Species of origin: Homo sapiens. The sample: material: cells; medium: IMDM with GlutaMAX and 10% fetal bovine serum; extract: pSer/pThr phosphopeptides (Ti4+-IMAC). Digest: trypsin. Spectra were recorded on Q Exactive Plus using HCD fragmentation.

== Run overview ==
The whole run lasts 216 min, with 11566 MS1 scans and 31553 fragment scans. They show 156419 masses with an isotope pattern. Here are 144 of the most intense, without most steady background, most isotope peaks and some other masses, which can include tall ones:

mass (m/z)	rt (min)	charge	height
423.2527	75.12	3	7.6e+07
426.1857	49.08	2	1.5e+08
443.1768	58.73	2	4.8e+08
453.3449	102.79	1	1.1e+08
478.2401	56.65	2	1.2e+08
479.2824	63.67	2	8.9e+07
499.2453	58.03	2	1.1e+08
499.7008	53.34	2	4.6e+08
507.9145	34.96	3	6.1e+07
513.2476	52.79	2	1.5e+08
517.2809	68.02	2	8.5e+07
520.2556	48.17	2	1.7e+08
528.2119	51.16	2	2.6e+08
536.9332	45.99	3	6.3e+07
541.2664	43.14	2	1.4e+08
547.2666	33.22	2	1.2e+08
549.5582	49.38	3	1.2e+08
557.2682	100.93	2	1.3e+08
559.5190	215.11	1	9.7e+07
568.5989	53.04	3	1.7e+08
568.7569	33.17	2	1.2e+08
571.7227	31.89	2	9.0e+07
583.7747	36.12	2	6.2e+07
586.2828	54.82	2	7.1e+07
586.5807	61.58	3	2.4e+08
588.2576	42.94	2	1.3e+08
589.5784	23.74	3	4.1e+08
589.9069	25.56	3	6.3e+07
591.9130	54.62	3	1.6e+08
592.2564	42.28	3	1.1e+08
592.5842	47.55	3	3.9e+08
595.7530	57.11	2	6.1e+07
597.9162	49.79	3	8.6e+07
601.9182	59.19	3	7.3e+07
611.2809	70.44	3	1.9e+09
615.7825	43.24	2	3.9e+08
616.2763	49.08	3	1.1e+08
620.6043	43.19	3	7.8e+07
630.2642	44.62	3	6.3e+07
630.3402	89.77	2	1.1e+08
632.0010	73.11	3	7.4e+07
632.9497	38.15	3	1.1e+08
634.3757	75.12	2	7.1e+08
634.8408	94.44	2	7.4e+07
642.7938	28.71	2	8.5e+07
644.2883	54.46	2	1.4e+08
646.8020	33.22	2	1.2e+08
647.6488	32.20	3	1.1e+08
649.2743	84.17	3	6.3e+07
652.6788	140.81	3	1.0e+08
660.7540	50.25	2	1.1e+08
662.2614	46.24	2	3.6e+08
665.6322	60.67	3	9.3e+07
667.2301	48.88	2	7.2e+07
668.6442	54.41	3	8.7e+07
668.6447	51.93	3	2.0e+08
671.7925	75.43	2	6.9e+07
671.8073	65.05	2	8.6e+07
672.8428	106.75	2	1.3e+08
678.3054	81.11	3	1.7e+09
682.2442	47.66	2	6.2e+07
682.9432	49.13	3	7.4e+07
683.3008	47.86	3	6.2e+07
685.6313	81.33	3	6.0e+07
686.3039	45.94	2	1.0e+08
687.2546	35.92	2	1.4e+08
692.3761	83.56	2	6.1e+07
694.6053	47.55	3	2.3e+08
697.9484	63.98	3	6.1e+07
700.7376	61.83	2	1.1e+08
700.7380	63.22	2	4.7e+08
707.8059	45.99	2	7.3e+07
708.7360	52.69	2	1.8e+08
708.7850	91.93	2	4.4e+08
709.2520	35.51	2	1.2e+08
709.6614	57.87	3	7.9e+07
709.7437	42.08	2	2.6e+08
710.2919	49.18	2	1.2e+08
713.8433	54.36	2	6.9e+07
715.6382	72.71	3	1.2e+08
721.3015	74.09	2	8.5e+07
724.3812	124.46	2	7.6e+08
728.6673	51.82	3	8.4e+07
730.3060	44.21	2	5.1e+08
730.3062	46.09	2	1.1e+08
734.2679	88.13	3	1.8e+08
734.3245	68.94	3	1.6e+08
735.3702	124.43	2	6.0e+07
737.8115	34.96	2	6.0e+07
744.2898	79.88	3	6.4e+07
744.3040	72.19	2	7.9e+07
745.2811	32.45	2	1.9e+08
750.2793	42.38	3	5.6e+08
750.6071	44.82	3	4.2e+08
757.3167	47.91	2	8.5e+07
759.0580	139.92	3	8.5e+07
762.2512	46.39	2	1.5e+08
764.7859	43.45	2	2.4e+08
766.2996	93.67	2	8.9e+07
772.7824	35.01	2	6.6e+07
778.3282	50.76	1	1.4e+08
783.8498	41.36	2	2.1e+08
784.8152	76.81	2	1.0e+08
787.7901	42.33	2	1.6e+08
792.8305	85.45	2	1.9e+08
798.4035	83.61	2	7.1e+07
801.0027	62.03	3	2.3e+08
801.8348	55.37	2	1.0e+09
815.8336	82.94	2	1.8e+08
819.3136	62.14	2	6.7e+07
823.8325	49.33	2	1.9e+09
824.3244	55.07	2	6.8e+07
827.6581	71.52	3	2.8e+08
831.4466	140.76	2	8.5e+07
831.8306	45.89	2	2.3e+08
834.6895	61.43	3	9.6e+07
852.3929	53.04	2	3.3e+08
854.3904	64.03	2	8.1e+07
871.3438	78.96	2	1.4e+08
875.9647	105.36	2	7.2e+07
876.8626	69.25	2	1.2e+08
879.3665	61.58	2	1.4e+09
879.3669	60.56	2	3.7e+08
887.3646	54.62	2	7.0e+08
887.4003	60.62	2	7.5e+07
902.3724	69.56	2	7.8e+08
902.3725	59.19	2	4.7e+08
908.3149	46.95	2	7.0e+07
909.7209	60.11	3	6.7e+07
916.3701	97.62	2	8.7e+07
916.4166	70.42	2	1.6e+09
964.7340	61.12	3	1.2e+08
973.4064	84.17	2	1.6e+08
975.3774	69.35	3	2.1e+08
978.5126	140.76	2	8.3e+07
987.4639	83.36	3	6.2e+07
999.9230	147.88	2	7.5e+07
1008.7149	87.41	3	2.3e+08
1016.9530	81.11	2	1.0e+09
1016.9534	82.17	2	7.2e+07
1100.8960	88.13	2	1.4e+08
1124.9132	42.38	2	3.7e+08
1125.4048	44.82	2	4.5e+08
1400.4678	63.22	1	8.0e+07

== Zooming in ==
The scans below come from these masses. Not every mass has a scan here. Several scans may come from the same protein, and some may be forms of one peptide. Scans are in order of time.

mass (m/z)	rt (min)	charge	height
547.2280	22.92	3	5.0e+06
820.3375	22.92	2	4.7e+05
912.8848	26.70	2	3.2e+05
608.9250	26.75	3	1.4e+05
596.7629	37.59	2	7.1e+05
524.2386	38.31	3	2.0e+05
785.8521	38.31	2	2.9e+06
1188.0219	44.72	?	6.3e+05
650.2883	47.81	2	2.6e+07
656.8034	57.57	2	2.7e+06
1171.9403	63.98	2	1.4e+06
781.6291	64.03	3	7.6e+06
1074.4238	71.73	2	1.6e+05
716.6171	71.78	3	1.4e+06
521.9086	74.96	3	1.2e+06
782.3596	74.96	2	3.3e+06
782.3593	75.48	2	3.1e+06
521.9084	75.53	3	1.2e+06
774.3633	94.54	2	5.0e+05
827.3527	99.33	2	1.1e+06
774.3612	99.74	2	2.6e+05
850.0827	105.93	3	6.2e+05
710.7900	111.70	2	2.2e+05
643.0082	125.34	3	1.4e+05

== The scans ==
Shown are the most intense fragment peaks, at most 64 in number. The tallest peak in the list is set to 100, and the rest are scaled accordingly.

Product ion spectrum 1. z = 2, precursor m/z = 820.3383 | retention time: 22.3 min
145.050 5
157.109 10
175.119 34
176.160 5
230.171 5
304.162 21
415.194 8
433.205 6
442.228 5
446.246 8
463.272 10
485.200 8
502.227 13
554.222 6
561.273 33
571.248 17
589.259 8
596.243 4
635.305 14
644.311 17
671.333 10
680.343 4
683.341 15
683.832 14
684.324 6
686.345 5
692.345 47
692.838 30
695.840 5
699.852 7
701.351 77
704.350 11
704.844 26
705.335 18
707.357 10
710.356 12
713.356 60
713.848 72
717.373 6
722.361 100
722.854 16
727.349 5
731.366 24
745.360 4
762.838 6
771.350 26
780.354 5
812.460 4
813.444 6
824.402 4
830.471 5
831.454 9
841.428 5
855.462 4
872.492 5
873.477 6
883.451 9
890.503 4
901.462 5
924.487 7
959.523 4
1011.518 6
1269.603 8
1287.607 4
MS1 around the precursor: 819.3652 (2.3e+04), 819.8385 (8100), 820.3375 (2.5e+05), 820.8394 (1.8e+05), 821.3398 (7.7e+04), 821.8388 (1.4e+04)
Peptide: [TMT6plex]-SEDRRS[Phospho]S[Phospho]EER
Est. probability: 98%
Protein: Putative RNA-binding protein Luc7-like 2 (LUC7L2, Q9Y383)
Assigned peaks: y1 at 175.119 | b3 at 561.273 | parent-H3PO4^2 at 771.350 | y2 at 304.162 | y4-H3PO4 at 502.227 | y1-H2O at 157.109 | b2 at 446.246 | y3-H2O at 415.194 | y3 at 433.205 | b5 at 873.477 | b4 at 717.373 | whole tag at 230.171 | b5-H2O at 855.462

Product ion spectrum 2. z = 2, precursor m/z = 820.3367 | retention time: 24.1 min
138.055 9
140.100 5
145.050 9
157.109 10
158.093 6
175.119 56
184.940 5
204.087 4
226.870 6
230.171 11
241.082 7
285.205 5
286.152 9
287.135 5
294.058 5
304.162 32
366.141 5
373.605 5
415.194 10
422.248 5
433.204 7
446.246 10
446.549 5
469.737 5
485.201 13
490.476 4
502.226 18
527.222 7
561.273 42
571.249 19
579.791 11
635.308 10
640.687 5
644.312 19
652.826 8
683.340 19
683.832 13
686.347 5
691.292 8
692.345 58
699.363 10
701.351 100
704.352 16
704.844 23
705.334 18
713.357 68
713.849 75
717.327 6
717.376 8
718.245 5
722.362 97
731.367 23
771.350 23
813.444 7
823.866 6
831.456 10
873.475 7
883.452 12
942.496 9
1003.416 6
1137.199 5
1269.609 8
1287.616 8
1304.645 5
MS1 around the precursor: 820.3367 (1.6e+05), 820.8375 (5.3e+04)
The same precursor as scan 1, but 2 min later. Shared peaks include that scan's b2, b3, b4, b5, y1, y2 and y3.
Peptide: [TMT6plex]-SEDRRS[Phospho]S[Phospho]EER
Est. probability: 99%
Protein: Putative RNA-binding protein Luc7-like 2 (LUC7L2, Q9Y383)
Assigned peaks: y1 at 175.119 | b3 at 561.273 | y2 at 304.162 | parent-H3PO4^2 at 771.350 | y4-H3PO4 at 502.226 | whole tag at 230.171 | y3-H2O at 415.194 | y1-H2O at 157.109 | b4-H2O at 699.363 | b2 at 446.246 | y2-H2O at 286.152 | b6-H3PO4 at 942.496 | b4 at 717.376 | y3 at 433.204 | b5 at 873.475 | y1-NH3 at 158.093 | y2-NH3 at 287.135

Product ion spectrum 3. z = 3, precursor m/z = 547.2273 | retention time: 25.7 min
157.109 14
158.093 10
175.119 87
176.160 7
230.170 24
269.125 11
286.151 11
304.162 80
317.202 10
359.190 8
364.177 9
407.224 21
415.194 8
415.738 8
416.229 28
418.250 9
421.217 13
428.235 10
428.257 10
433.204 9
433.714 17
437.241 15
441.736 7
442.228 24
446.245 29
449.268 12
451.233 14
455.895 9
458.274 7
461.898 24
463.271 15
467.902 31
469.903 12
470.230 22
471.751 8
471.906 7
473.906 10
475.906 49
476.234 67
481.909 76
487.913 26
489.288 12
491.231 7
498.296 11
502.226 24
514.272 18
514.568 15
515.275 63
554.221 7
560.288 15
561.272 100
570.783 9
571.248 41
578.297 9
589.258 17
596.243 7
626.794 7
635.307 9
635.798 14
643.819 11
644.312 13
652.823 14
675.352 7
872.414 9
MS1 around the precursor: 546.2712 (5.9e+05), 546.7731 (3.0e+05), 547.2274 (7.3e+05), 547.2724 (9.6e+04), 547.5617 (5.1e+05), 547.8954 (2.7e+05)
The same neutral mass as scan 2, in a different charge state, but 2 min later. Recurring here: scan 2's b2, b3, y1, y2 and y3.
Peptide: [TMT6plex]-SEDRRS[Phospho]S[Phospho]EER
Est. probability: 99%
Protein: Putative RNA-binding protein Luc7-like 2 (LUC7L2, Q9Y383)
Assigned peaks: b3 at 561.272 | y1 at 175.119 | y2 at 304.162 | b2 at 446.245 | y4-H3PO4 at 502.226 | whole tag at 230.170 | b5^2 at 437.241 | parent-H3PO4^3 at 514.568 | y1-H2O at 157.109 | y2-H2O at 286.151 | y1-NH3 at 158.093 | b2-H2O at 428.235 | b1 at 317.202 | y3 at 433.204 | a2 at 418.250 | y3-H2O at 415.194 | b4^2 at 359.190 | b6-H3PO4^2 at 471.751

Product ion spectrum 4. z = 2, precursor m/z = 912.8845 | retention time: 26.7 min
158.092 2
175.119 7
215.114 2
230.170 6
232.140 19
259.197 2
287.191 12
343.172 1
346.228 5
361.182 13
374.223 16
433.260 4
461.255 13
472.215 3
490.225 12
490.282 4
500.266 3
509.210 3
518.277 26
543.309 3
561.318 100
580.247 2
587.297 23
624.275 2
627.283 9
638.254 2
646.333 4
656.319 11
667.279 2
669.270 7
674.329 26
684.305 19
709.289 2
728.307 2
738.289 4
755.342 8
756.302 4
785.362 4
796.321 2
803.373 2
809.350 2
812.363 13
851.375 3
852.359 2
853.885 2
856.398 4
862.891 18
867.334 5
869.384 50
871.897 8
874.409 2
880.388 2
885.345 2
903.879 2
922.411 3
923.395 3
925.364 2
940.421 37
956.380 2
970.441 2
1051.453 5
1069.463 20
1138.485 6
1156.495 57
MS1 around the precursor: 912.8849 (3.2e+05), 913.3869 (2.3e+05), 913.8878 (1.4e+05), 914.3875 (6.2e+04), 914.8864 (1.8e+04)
Peptide: [TMT6plex]-GSSGC[Trioxidation]SEAGGAGHEEGR
Est. probability: 90%
Protein: (E3-independent) E2 ubiquitin-conjugating enzyme (UBE2O, Q9C0C9)
Assigned peaks: y12 at 1156.495 | y9 at 869.384 | y10 at 940.421 | b4 at 518.277 | y11 at 1069.463 | y2 at 232.140 | y6 at 684.305 | b2 at 374.223 | y8 at 812.363 | y3 at 361.182 | b3 at 461.255 | b1 at 287.191 | y4 at 490.225 | y5 at 627.283 | y7 at 755.342 | b5 at 669.270 | y1 at 175.119 | whole tag at 230.170 | y12-H2O at 1138.485 | y11-H2O at 1051.453 | a2 at 346.228 | b7-H2O at 867.334 | b6 at 756.302 | b6-H2O at 738.289 | a3 at 433.260 | a4 at 490.282 | b4-H2O at 500.266 | y10-H2O at 922.411 | y4-H2O at 472.215 | y9-H2O at 851.375 | y10-NH3 at 923.395 | y6-NH3 at 667.279 | y9-NH3 at 852.359 | b7 at 885.345 | parent-H2O^2 at 903.879 | a1 at 259.197 | a6 at 728.307 | y2-NH3 at 215.114 | b8 at 956.380 | y1-NH3 at 158.092 | y3-H2O at 343.172

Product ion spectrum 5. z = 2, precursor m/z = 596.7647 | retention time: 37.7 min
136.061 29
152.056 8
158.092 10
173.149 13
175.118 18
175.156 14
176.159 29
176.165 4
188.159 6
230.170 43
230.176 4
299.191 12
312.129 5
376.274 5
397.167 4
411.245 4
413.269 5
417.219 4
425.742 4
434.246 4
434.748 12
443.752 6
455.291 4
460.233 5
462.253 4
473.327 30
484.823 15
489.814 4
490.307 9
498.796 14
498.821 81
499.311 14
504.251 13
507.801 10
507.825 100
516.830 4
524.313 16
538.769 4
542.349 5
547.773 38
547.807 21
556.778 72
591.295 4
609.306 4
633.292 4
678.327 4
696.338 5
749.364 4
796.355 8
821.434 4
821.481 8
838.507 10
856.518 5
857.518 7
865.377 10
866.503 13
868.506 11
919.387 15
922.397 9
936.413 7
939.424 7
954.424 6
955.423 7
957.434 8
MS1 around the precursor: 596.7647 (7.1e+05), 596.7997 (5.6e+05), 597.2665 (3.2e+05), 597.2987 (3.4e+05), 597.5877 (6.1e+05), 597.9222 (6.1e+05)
Peptide: [TMT6plex]-S[Phospho]YESANGR
Est. probability: 90%
Protein: Putative RNA-binding protein Luc7-like 2 (LUC7L2, Q9Y383)
Assigned peaks: whole tag at 230.170 | parent-H3PO4^2 at 547.773 | y1 at 175.118 | y5 at 504.251 | y1-NH3 at 158.092 | y7 at 796.355 | b4-H3PO4 at 678.327 | b5-H3PO4 at 749.364 | y4 at 417.219 | b1 at 397.167 | b2-H3PO4 at 462.253 | y6 at 633.292 | b3-H3PO4 at 591.295

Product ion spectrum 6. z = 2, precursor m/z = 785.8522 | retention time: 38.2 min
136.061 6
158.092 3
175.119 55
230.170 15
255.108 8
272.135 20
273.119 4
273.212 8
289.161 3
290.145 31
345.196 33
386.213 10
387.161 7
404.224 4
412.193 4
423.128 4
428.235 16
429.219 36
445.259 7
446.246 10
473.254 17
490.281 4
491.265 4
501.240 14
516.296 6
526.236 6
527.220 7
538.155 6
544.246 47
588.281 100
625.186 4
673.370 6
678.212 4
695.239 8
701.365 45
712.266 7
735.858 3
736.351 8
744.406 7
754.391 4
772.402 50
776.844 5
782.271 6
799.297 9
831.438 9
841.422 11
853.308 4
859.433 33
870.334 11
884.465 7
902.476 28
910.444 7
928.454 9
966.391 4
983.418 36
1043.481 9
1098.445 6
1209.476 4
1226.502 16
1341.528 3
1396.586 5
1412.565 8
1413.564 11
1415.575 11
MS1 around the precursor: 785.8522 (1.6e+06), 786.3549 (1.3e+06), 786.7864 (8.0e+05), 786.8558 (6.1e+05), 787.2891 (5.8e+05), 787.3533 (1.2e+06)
Peptide: [TMT6plex]-DQDLASC[Trioxidation]DRDR
Est. probability: 90%
Protein: Putative RNA-binding protein Luc7-like 2 (LUC7L2, Q9Y383)
Assigned peaks: b3 at 588.281 | y1 at 175.119 | b5 at 772.402 | y4-NH3 at 544.246 | b4 at 701.365 | y8 at 983.418 | y3-NH3 at 429.219 | b1 at 345.196 | b6 at 859.433 | y2 at 290.145 | y2-H2O at 272.135 | b2 at 473.254 | y10 at 1226.502 | y3-H2O at 428.235 | whole tag at 230.170 | b6-H2O at 841.422 | y7 at 870.334 | y3 at 446.246 | y6 at 799.297 | a6 at 831.438 | y5-NH3 at 695.239 | a5 at 744.406 | a2 at 445.259 | y5 at 712.266 | int. DRD at 387.161 | a4 at 673.370 | int. C[Trioxidation]DRD at 538.155 | y6-NH3 at 782.271 | y9 at 1098.445 | b10 at 1396.586 | parent-H2O^2 at 776.844 | y2-NH3 at 273.119 | y8-NH3 at 966.391 | y10-NH3 at 1209.476 | y7-NH3 at 853.308 | b5-H2O at 754.391 | int. C[Trioxidation]DR at 423.128 | y1-NH3 at 158.092

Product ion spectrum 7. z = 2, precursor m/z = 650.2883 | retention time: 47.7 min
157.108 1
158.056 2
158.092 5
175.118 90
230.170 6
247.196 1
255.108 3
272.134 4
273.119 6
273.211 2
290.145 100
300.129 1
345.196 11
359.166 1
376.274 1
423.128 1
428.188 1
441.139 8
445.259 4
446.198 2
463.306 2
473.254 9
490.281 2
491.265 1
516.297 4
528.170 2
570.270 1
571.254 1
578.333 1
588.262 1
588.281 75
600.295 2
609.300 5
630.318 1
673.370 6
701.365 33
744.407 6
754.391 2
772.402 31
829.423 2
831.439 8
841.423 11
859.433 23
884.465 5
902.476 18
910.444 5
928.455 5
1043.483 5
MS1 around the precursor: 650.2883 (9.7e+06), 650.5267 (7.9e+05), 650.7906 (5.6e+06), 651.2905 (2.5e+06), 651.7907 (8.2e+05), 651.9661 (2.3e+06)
Compared with scan 6, the neutral mass is about 271.13 Da lighter. The peaks in common include scan 6's b1, b2, b3, b4, b5, b6, y1 and y2. Moved by the same mass: scan 6's y5 to 441.139 (y3 here), y6 to 528.170 (y4 here).
Peptide: [TMT6plex]-DQDLASC[Trioxidation]DR
Est. probability: 90%
Protein: Putative RNA-binding protein Luc7-like 2 (LUC7L2, Q9Y383)
Assigned peaks: y2 at 290.145 | y1 at 175.118 | b3 at 588.281 | b4 at 701.365 | b5 at 772.402 | b6 at 859.433 | b1 at 345.196 | b6-H2O at 841.423 | b2 at 473.254 | a6 at 831.439 | y3 at 441.139 | a5 at 744.407 | y2-NH3 at 273.119 | a4 at 673.370 | whole tag at 230.170 | y1-NH3 at 158.092 | y2-H2O at 272.134 | a2 at 445.259 | y4 at 528.170 | b5-H2O at 754.391 | b3-H2O at 570.270 | y1-H2O at 157.108 | b3-NH3 at 571.254 | y3-H2O at 423.128

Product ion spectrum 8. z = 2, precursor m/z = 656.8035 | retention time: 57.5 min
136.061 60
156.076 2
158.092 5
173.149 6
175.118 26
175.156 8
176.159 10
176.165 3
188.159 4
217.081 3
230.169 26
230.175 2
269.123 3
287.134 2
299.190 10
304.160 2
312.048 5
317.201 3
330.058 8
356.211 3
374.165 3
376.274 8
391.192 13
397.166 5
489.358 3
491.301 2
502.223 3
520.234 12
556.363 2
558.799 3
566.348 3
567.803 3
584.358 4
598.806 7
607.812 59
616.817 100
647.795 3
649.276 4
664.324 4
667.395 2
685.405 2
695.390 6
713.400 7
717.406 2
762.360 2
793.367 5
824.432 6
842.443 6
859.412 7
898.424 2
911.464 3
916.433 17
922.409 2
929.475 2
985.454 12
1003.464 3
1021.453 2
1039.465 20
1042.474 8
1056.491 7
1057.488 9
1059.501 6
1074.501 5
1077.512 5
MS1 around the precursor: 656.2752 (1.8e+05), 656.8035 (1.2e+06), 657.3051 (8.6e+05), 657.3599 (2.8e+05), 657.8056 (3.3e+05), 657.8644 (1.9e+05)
Peptide: [TMT6plex]-S[Phospho]GPLEESER
Est. probability: 99%
Protein: Coiled-coil domain-containing protein 9 (CCDC9, Q9Y3X0)
Assigned peaks: parent-H3PO4^2 at 607.812 | whole tag at 230.169 | y1 at 175.118 | y8 at 916.433 | y3 at 391.192 | y4 at 520.234 | y7 at 859.412 | b6-H3PO4 at 824.432 | b5-H3PO4 at 695.390 | b1 at 397.166 | y1-NH3 at 158.092 | b5 at 793.367 | y5 at 649.276 | b4 at 664.324 | b4-H3PO4 at 566.348 | b2-H3PO4 at 356.211 | b7-H3PO4 at 911.464 | y3-NH3 at 374.165 | y4-H2O at 502.223 | parent-H2O^2 at 647.795 | y2 at 304.160 | b6 at 922.409 | y2-NH3 at 287.134 | y6 at 762.360 | y8-H2O at 898.424

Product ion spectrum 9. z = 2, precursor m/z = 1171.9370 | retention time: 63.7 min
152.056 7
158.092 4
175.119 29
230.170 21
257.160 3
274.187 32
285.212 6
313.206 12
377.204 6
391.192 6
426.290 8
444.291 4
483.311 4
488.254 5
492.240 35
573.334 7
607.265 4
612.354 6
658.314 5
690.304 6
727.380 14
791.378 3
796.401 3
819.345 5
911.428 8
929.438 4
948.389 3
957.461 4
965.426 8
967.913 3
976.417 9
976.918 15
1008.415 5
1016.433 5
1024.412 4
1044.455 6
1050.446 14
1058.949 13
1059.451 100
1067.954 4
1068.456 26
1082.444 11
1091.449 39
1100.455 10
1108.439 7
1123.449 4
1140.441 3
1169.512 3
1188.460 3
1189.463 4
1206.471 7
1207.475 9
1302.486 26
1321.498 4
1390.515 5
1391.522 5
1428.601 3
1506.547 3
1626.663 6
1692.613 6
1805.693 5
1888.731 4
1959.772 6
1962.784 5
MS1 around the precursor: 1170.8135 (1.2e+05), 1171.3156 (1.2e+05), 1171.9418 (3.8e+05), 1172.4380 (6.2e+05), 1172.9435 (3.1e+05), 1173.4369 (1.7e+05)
Peptide: [TMT6plex]-M[Oxidation]LGEDS[Phospho]DEEEEM[Oxidation]DTSER
Est. probability: 90%
Protein: Kanadaptin (SLC4A1AP, Q9BWU0)
Assigned peaks: y4 at 492.240 | y1 at 175.119 | whole tag at 230.170 | b5-CH4SO at 727.380 | y10-CH4SO+i at 1207.475 | b2-CH4SO at 426.290 | y10-CH4SO at 1206.471 | b4-CH4SO at 612.354 | b1 at 377.204 | y3 at 391.192 | y6-CH4SO at 690.304 | y7-CH4SO at 819.345 | y5 at 607.265 | b3-CH4SO at 483.311 | y11-CH4SO at 1321.498 | y1-NH3 at 158.092 | y8-CH4SO at 948.389 | b5 at 791.378

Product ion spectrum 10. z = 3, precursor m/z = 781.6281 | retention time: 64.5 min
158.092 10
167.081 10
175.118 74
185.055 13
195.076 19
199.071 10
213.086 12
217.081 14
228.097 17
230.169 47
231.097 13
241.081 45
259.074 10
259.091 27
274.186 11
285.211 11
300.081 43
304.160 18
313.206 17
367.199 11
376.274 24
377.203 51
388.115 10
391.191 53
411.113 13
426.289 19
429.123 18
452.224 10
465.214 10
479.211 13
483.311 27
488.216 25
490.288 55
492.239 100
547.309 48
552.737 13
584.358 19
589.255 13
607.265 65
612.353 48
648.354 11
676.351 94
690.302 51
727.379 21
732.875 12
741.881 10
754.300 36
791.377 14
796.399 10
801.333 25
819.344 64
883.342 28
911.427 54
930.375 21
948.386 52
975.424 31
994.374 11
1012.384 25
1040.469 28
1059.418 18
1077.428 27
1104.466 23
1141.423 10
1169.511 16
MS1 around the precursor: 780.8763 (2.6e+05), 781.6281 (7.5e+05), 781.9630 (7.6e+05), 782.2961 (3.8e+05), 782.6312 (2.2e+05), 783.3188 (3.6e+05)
The same neutral mass as scan 9, at another charge. Shared peaks include scan 9's b1, b5, y1, y3, y4 and y5.
Peptide: [TMT6plex]-M[Oxidation]LGEDS[Phospho]DEEEEM[Oxidation]DTSER
Est. probability: 99%
Protein: Kanadaptin (SLC4A1AP, Q9BWU0)
Assigned peaks: y4 at 492.239 | b4 at 676.351 | y1 at 175.118 | y5 at 607.265 | y7-CH4SO at 819.344 | b2 at 490.288 | y3 at 391.191 | y8-CH4SO at 948.386 | y6-CH4SO at 690.302 | b1 at 377.203 | b3 at 547.309 | b4-CH4SO at 612.353 | whole tag at 230.169 | int. EE-H2O at 241.081 | y6 at 754.300 | b7-H3PO4 at 975.424 | y7 at 883.342 | y9-CH4SO at 1077.428 | b3-CH4SO at 483.311 | int. EE at 259.091 | y8 at 1012.384 | b8-H3PO4 at 1104.466 | b5-CH4SO at 727.379 | b2-CH4SO at 426.289 | y2 at 304.160 | b5 at 791.377 | int. DT at 217.081 | int. EE-CO at 231.097 | y5-H2O at 589.255 | y8-H2O at 994.374 | a4 at 648.354 | int. DT-H2O at 199.071 | y1-NH3 at 158.092 | y9 at 1141.423

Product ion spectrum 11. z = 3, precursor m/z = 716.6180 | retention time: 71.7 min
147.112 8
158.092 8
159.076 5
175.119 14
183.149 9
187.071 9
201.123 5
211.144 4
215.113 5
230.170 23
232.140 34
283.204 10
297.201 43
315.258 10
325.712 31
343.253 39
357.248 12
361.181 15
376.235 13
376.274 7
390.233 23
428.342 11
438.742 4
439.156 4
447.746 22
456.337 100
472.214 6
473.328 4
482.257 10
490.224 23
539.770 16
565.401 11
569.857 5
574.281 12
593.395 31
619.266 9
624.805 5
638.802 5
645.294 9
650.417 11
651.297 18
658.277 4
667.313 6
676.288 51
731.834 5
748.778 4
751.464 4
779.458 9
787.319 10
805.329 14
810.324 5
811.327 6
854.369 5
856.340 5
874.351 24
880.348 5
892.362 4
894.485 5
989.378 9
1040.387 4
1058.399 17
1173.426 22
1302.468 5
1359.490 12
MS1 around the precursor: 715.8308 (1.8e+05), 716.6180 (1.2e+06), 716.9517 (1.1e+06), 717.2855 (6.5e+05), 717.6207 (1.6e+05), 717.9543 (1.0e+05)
Peptide: [TMT6plex]-LIHGEDS[Phospho]DS[Phospho]EGEEEGR
Est. probability: 99%
Protein: (E3-independent) E2 ubiquitin-conjugating enzyme (UBE2O, Q9C0C9)
Assigned peaks: b2 at 456.337 | y6 at 676.288 | b3^2 at 297.201 | b1 at 343.253 | y2 at 232.140 | b4^2 at 325.712 | b3 at 593.395 | y8-H3PO4 at 874.351 | whole tag at 230.170 | b5^2 at 390.233 | y4 at 490.224 | b6^2 at 447.746 | b8-H3PO4^2 at 539.770 | y3 at 361.181 | y1 at 175.119 | y7 at 805.329 | a2 at 428.342 | a3 at 565.401 | b4 at 650.417 | b7-H3PO4^2 at 482.257 | a1 at 315.258 | y7-H2O at 787.319 | y9-H3PO4 at 989.378 | y5 at 619.266 | int. GE at 187.071 | b5 at 779.458 | y1-NH3 at 158.092 | y4-H2O at 472.214 | y2-NH3 at 215.113 | int. GE-CO at 159.076 | b6 at 894.485 | b6-H2O^2 at 438.742 | a5 at 751.464 | y6-H2O at 658.277 | int. HGED at 439.156

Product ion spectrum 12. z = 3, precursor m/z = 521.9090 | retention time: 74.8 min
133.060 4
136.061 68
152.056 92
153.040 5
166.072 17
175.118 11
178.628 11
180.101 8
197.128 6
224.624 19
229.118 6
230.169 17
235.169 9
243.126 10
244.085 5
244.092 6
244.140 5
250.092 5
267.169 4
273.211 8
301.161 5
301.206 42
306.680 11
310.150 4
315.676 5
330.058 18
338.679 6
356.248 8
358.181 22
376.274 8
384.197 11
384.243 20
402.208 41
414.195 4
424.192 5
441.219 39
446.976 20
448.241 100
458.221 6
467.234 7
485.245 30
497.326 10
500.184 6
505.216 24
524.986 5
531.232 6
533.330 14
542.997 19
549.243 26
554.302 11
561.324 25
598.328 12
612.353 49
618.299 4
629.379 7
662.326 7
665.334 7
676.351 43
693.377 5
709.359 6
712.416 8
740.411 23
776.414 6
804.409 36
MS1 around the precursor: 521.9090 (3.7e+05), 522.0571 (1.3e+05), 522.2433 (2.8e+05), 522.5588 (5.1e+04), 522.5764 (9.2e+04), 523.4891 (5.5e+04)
Peptide: [TMT6plex]-AM[Oxidation]LDQLM[Oxidation]GTS[Phospho]R
Est. probability: 95%
Protein: Putative RNA-binding protein Luc7-like 2 (LUC7L2, Q9Y383)
Assigned peaks: b2 at 448.241 | b4-CH4SO at 612.353 | b4 at 676.351 | b1 at 301.206 | y4-H3PO4 at 402.208 | b5 at 804.409 | y5-H3PO4 at 549.243 | b3 at 561.324 | b5-CH4SO at 740.411 | b2-CH4SO at 384.243 | whole tag at 230.169 | a3 at 533.330 | y1 at 175.118 | b3-CH4SO at 497.326 | a1 at 273.211 | y6-H3PO4 at 662.326 | a5 at 776.414 | y4 at 500.184 | y2-H3PO4 at 244.140

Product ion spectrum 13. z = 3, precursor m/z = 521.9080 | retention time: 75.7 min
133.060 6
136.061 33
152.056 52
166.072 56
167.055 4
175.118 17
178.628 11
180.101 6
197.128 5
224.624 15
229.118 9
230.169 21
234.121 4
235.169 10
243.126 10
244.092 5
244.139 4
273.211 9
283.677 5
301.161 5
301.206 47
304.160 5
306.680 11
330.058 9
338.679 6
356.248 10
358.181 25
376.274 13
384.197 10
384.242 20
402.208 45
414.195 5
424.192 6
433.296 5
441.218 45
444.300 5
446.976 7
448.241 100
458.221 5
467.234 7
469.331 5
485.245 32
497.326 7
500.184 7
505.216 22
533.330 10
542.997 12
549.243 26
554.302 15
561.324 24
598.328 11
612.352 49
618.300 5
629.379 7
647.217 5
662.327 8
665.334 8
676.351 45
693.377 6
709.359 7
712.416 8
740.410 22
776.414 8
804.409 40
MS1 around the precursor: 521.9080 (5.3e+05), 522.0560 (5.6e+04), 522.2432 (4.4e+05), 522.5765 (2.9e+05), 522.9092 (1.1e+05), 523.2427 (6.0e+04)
The same precursor as scan 12. Shared peaks include scan 12's b1, b2, b3, b4, b5, y1 and y4.
Peptide: [TMT6plex]-AM[Oxidation]LDQLM[Oxidation]GTS[Phospho]R
Est. probability: 95%
Protein: Putative RNA-binding protein Luc7-like 2 (LUC7L2, Q9Y383)
Assigned peaks: b2 at 448.241 | b4-CH4SO at 612.352 | b1 at 301.206 | b4 at 676.351 | y4-H3PO4 at 402.208 | b5 at 804.409 | y5-H3PO4 at 549.243 | b3 at 561.324 | b5-CH4SO at 740.410 | whole tag at 230.169 | b2-CH4SO at 384.242 | y1 at 175.118 | a3 at 533.330 | a1 at 273.211 | a5 at 776.414 | y6-H3PO4 at 662.327 | y4 at 500.184 | b3-CH4SO at 497.326 | y5 at 647.217 | y2-H3PO4 at 244.139

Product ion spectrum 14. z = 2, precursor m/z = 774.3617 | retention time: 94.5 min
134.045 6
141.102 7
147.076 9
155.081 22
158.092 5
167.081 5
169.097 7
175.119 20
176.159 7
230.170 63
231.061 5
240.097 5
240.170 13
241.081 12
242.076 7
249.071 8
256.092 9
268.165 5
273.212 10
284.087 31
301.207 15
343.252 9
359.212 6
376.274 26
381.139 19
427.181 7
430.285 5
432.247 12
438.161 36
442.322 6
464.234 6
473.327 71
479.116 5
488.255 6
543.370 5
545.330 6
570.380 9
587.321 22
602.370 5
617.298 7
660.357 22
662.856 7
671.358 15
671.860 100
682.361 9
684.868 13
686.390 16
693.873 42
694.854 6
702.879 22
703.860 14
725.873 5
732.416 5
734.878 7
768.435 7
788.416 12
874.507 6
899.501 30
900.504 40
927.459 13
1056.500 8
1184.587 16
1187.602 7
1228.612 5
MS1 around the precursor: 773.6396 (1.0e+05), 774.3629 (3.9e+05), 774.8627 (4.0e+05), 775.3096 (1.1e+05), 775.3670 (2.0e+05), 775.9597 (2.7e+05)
Compared with scan 13, the neutral mass is about 15.99 Da lighter. Shared peaks include that scan's b1 and y1. Shifted by that mass: that scan's b2 to 432.247, b3 to 545.330, b4 to 660.357, b5 to 788.416.
Peptide: [TMT6plex]-AMLDQLM[Oxidation]GTS[Phospho]R
Est. probability: 60%
Other contenders: [TMT6plex]-AMLDQLM[Oxidation]GT[Phospho]SR (30%)
Too few site-determining ions to place the modification firmly.
Protein: Putative RNA-binding protein Luc7-like 2 (LUC7L2, Q9Y383)
Assigned peaks (top candidate): whole tag at 230.170 | b4 at 660.357 | y1 at 175.119 | b1 at 301.207 | b5 at 788.416 | b2 at 432.247 | a1 at 273.212 | b3 at 545.330 | y1-NH3 at 158.092

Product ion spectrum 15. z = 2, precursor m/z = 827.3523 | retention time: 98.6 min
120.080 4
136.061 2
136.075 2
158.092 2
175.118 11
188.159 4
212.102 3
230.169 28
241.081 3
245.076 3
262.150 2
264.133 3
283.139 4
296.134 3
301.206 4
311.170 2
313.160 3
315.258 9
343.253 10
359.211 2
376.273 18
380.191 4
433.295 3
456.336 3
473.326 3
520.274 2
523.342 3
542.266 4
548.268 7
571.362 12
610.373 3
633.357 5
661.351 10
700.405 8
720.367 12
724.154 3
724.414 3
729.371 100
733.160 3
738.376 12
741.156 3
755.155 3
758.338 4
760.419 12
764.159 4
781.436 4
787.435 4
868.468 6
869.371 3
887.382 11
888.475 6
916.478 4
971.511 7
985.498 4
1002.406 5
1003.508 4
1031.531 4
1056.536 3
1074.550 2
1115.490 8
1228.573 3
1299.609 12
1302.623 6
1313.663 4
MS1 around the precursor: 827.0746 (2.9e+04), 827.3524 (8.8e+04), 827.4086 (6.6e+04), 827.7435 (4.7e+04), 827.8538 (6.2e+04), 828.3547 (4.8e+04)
Peptide: [TMT6plex]-LLDESESAAS[Phospho]S[Phospho]R
Est. probability: 55%
Other contenders: [TMT6plex]-LLDESES[Phospho]AAS[Phospho]SR (40%)
Too few site-determining ions to place the modification firmly.
Protein: Mesoderm induction early response protein 1 (MIER1, Q8N108)
Assigned peaks (top candidate): whole tag at 230.169 | b3 at 571.362 | y1 at 175.118 | b1 at 343.253 | a1 at 315.258 | b4 at 700.405 | b7 at 1003.508 | b6 at 916.478 | b7-H2O at 985.498 | b5 at 787.435 | b2 at 456.336 | b8-H2O at 1056.536 | b8 at 1074.550 | y1-NH3 at 158.092

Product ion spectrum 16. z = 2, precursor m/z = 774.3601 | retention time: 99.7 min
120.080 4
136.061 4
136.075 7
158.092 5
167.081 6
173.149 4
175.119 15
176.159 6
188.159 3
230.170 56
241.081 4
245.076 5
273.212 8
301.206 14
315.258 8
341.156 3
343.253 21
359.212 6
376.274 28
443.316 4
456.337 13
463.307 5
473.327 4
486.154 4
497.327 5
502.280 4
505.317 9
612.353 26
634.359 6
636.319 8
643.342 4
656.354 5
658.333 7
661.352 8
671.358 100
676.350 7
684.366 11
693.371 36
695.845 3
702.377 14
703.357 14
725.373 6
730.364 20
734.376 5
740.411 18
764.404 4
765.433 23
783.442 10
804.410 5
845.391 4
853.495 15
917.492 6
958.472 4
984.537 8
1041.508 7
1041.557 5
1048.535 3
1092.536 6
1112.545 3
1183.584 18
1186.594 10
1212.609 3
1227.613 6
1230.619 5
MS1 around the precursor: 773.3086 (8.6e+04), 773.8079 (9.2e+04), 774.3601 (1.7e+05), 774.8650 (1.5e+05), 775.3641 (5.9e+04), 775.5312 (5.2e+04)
Compared with scan 13, this peptide measures about 16.00 Da lighter. Shared peaks include that scan's b1, b4, b5 and y1.
Peptide: [TMT6plex]-AM[Oxidation]LDQLMGTS[Phospho]R
Est. probability: 60%
Other contenders: [TMT6plex]-AM[Oxidation]LDQLMGT[Phospho]SR (30%)
Too few site-determining ions to place the modification firmly.
Protein: Putative RNA-binding protein Luc7-like 2 (LUC7L2, Q9Y383)
Assigned peaks (top candidate): whole tag at 230.170 | b4-CH4SO at 612.353 | b5-CH4SO at 740.411 | y1 at 175.119 | b6-CH4SO at 853.495 | b1 at 301.206 | a1 at 273.212 | b7-CH4SO at 984.537 | b4 at 676.350 | b6 at 917.492 | parent-H3PO4^2 at 725.373 | b5 at 804.410 | b3-CH4SO at 497.327 | b8-CH4SO at 1041.557 | y1-NH3 at 158.092 | b7 at 1048.535

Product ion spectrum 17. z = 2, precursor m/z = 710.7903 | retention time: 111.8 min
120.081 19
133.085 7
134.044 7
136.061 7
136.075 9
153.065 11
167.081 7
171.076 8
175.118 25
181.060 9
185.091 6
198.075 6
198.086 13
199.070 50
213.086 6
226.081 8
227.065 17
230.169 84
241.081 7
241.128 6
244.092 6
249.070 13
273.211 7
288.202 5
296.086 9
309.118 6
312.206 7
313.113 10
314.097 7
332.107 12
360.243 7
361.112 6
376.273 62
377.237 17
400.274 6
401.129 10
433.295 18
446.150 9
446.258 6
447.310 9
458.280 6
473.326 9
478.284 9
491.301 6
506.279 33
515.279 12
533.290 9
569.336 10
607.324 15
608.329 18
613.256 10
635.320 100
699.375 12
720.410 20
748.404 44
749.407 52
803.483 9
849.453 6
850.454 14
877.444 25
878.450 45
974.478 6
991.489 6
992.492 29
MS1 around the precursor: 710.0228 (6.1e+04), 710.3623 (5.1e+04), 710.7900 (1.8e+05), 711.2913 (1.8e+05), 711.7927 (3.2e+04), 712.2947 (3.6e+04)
Peptide: [TMT6plex]-FEELENT[Phospho]DD
Est. probability: 99%
Protein: Mesoderm induction early response protein 1 (MIER1, Q8N108)
Assigned peaks: b3 at 635.320 | whole tag at 230.169 | b4 at 748.404 | b2 at 506.279 | b5 at 877.444 | a4 at 720.410 | immonium F at 120.081 | b1 at 377.237 | a3 at 607.324 | y2 at 249.070 | y3-H3PO4 at 332.107 | y4-H3PO4 at 446.150 | a2 at 478.284 | y1 at 134.044 | a5 at 849.453 | b6 at 991.489

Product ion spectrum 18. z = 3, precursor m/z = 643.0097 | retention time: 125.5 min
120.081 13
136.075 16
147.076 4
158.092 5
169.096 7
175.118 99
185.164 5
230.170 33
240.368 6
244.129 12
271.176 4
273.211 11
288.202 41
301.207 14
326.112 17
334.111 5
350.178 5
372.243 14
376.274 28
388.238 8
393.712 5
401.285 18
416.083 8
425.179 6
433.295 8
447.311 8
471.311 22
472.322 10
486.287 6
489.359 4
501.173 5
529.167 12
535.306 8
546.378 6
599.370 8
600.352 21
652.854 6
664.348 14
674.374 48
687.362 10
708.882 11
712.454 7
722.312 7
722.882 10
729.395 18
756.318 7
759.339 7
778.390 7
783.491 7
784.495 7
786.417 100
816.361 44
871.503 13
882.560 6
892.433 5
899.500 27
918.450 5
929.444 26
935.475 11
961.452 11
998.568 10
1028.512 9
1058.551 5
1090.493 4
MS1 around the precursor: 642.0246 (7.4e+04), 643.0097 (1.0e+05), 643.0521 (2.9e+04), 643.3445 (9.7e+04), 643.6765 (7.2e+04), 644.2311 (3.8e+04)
Peptide: [TMT6plex]-IQEEYY[Phospho]RLFK[TMT6plex]
Est. probability: 30%
Other contenders: [TMT6plex]-IQEEY[Phospho]YRLFK[TMT6plex] (20%)
Too few site-determining ions to place the modification firmly.
Protein: Adhesion G protein-coupled receptor L4 (ADGRL4, Q9HBW9), if the peptide is right
Assigned peaks (top candidate): whole tag at 230.170 | y1 at 376.274 | b2 at 471.311 | b3 at 600.352 | b4 at 729.395 | immonium Y at 136.075 | immonium F at 120.081

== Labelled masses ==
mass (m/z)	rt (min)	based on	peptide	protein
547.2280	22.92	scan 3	[TMT6plex]-SEDRRS[Phospho]S[Phospho]EER	LUC7L2
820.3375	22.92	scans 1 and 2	[TMT6plex]-SEDRRS[Phospho]S[Phospho]EER	LUC7L2
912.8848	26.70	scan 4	[TMT6plex]-GSSGC[Trioxidation]SEAGGAGHEEGR	UBE2O
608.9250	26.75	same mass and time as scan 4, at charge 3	[TMT6plex]-GSSGC[Trioxidation]SEAGGAGHEEGR	UBE2O
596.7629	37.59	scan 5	[TMT6plex]-S[Phospho]YESANGR	LUC7L2
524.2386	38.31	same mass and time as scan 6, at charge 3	[TMT6plex]-DQDLASC[Trioxidation]DRDR	LUC7L2
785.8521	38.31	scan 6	[TMT6plex]-DQDLASC[Trioxidation]DRDR	LUC7L2
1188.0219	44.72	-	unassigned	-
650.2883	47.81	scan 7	[TMT6plex]-DQDLASC[Trioxidation]DR	LUC7L2
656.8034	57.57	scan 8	[TMT6plex]-S[Phospho]GPLEESER	CCDC9
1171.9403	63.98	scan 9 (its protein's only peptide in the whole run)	[TMT6plex]-M[Oxidation]LGEDS[Phospho]DEEEEM[Oxidation]DTSER	SLC4A1AP (rests on one peptide)
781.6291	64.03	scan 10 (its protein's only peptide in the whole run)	[TMT6plex]-M[Oxidation]LGEDS[Phospho]DEEEEM[Oxidation]DTSER	SLC4A1AP (rests on one peptide)
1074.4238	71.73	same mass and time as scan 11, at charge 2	[TMT6plex]-LIHGEDS[Phospho]DS[Phospho]EGEEEGR	UBE2O
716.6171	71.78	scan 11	[TMT6plex]-LIHGEDS[Phospho]DS[Phospho]EGEEEGR	UBE2O
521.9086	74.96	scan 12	[TMT6plex]-AM[Oxidation]LDQLM[Oxidation]GTS[Phospho]R	LUC7L2
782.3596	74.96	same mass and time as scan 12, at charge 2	[TMT6plex]-AM[Oxidation]LDQLM[Oxidation]GTS[Phospho]R	LUC7L2
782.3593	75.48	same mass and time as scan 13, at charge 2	[TMT6plex]-AM[Oxidation]LDQLM[Oxidation]GTS[Phospho]R	LUC7L2
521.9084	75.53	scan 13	[TMT6plex]-AM[Oxidation]LDQLM[Oxidation]GTS[Phospho]R	LUC7L2
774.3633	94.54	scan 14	[TMT6plex]-AMLDQLM[Oxidation]GTS[Phospho]R (site uncertain)	LUC7L2
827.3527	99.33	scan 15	[TMT6plex]-LLDESESAAS[Phospho]S[Phospho]R (site uncertain)	MIER1
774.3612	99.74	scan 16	[TMT6plex]-AM[Oxidation]LDQLMGTS[Phospho]R (site uncertain)	LUC7L2
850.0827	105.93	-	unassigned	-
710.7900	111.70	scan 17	[TMT6plex]-FEELENT[Phospho]DD	MIER1
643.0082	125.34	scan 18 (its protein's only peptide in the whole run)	[TMT6plex]-IQEEYY[Phospho]RLFK[TMT6plex] (only a guess)	ADGRL4, if the peptide is right (rests on one peptide)

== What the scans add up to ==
- Scans 1, 2, 3, 5, 6, 7, 12, 13, 14 and 16: 5 peptides of Putative RNA-binding protein Luc7-like 2 (LUC7L2, Q9Y383). These scans cover residues 9-19, 342-352 and 370-387 of its 392 residues.
- Scans 4 and 11: 2 peptides of (E3-independent) E2 ubiquitin-conjugating enzyme (UBE2O, Q9C0C9). These scans cover residues 81-113 of its 1292 residues.
- Scans 15 and 17: 2 peptides of Mesoderm induction early response protein 1 (MIER1, Q8N108). These scans cover residues 363-374 and 504-512 of its 512 residues.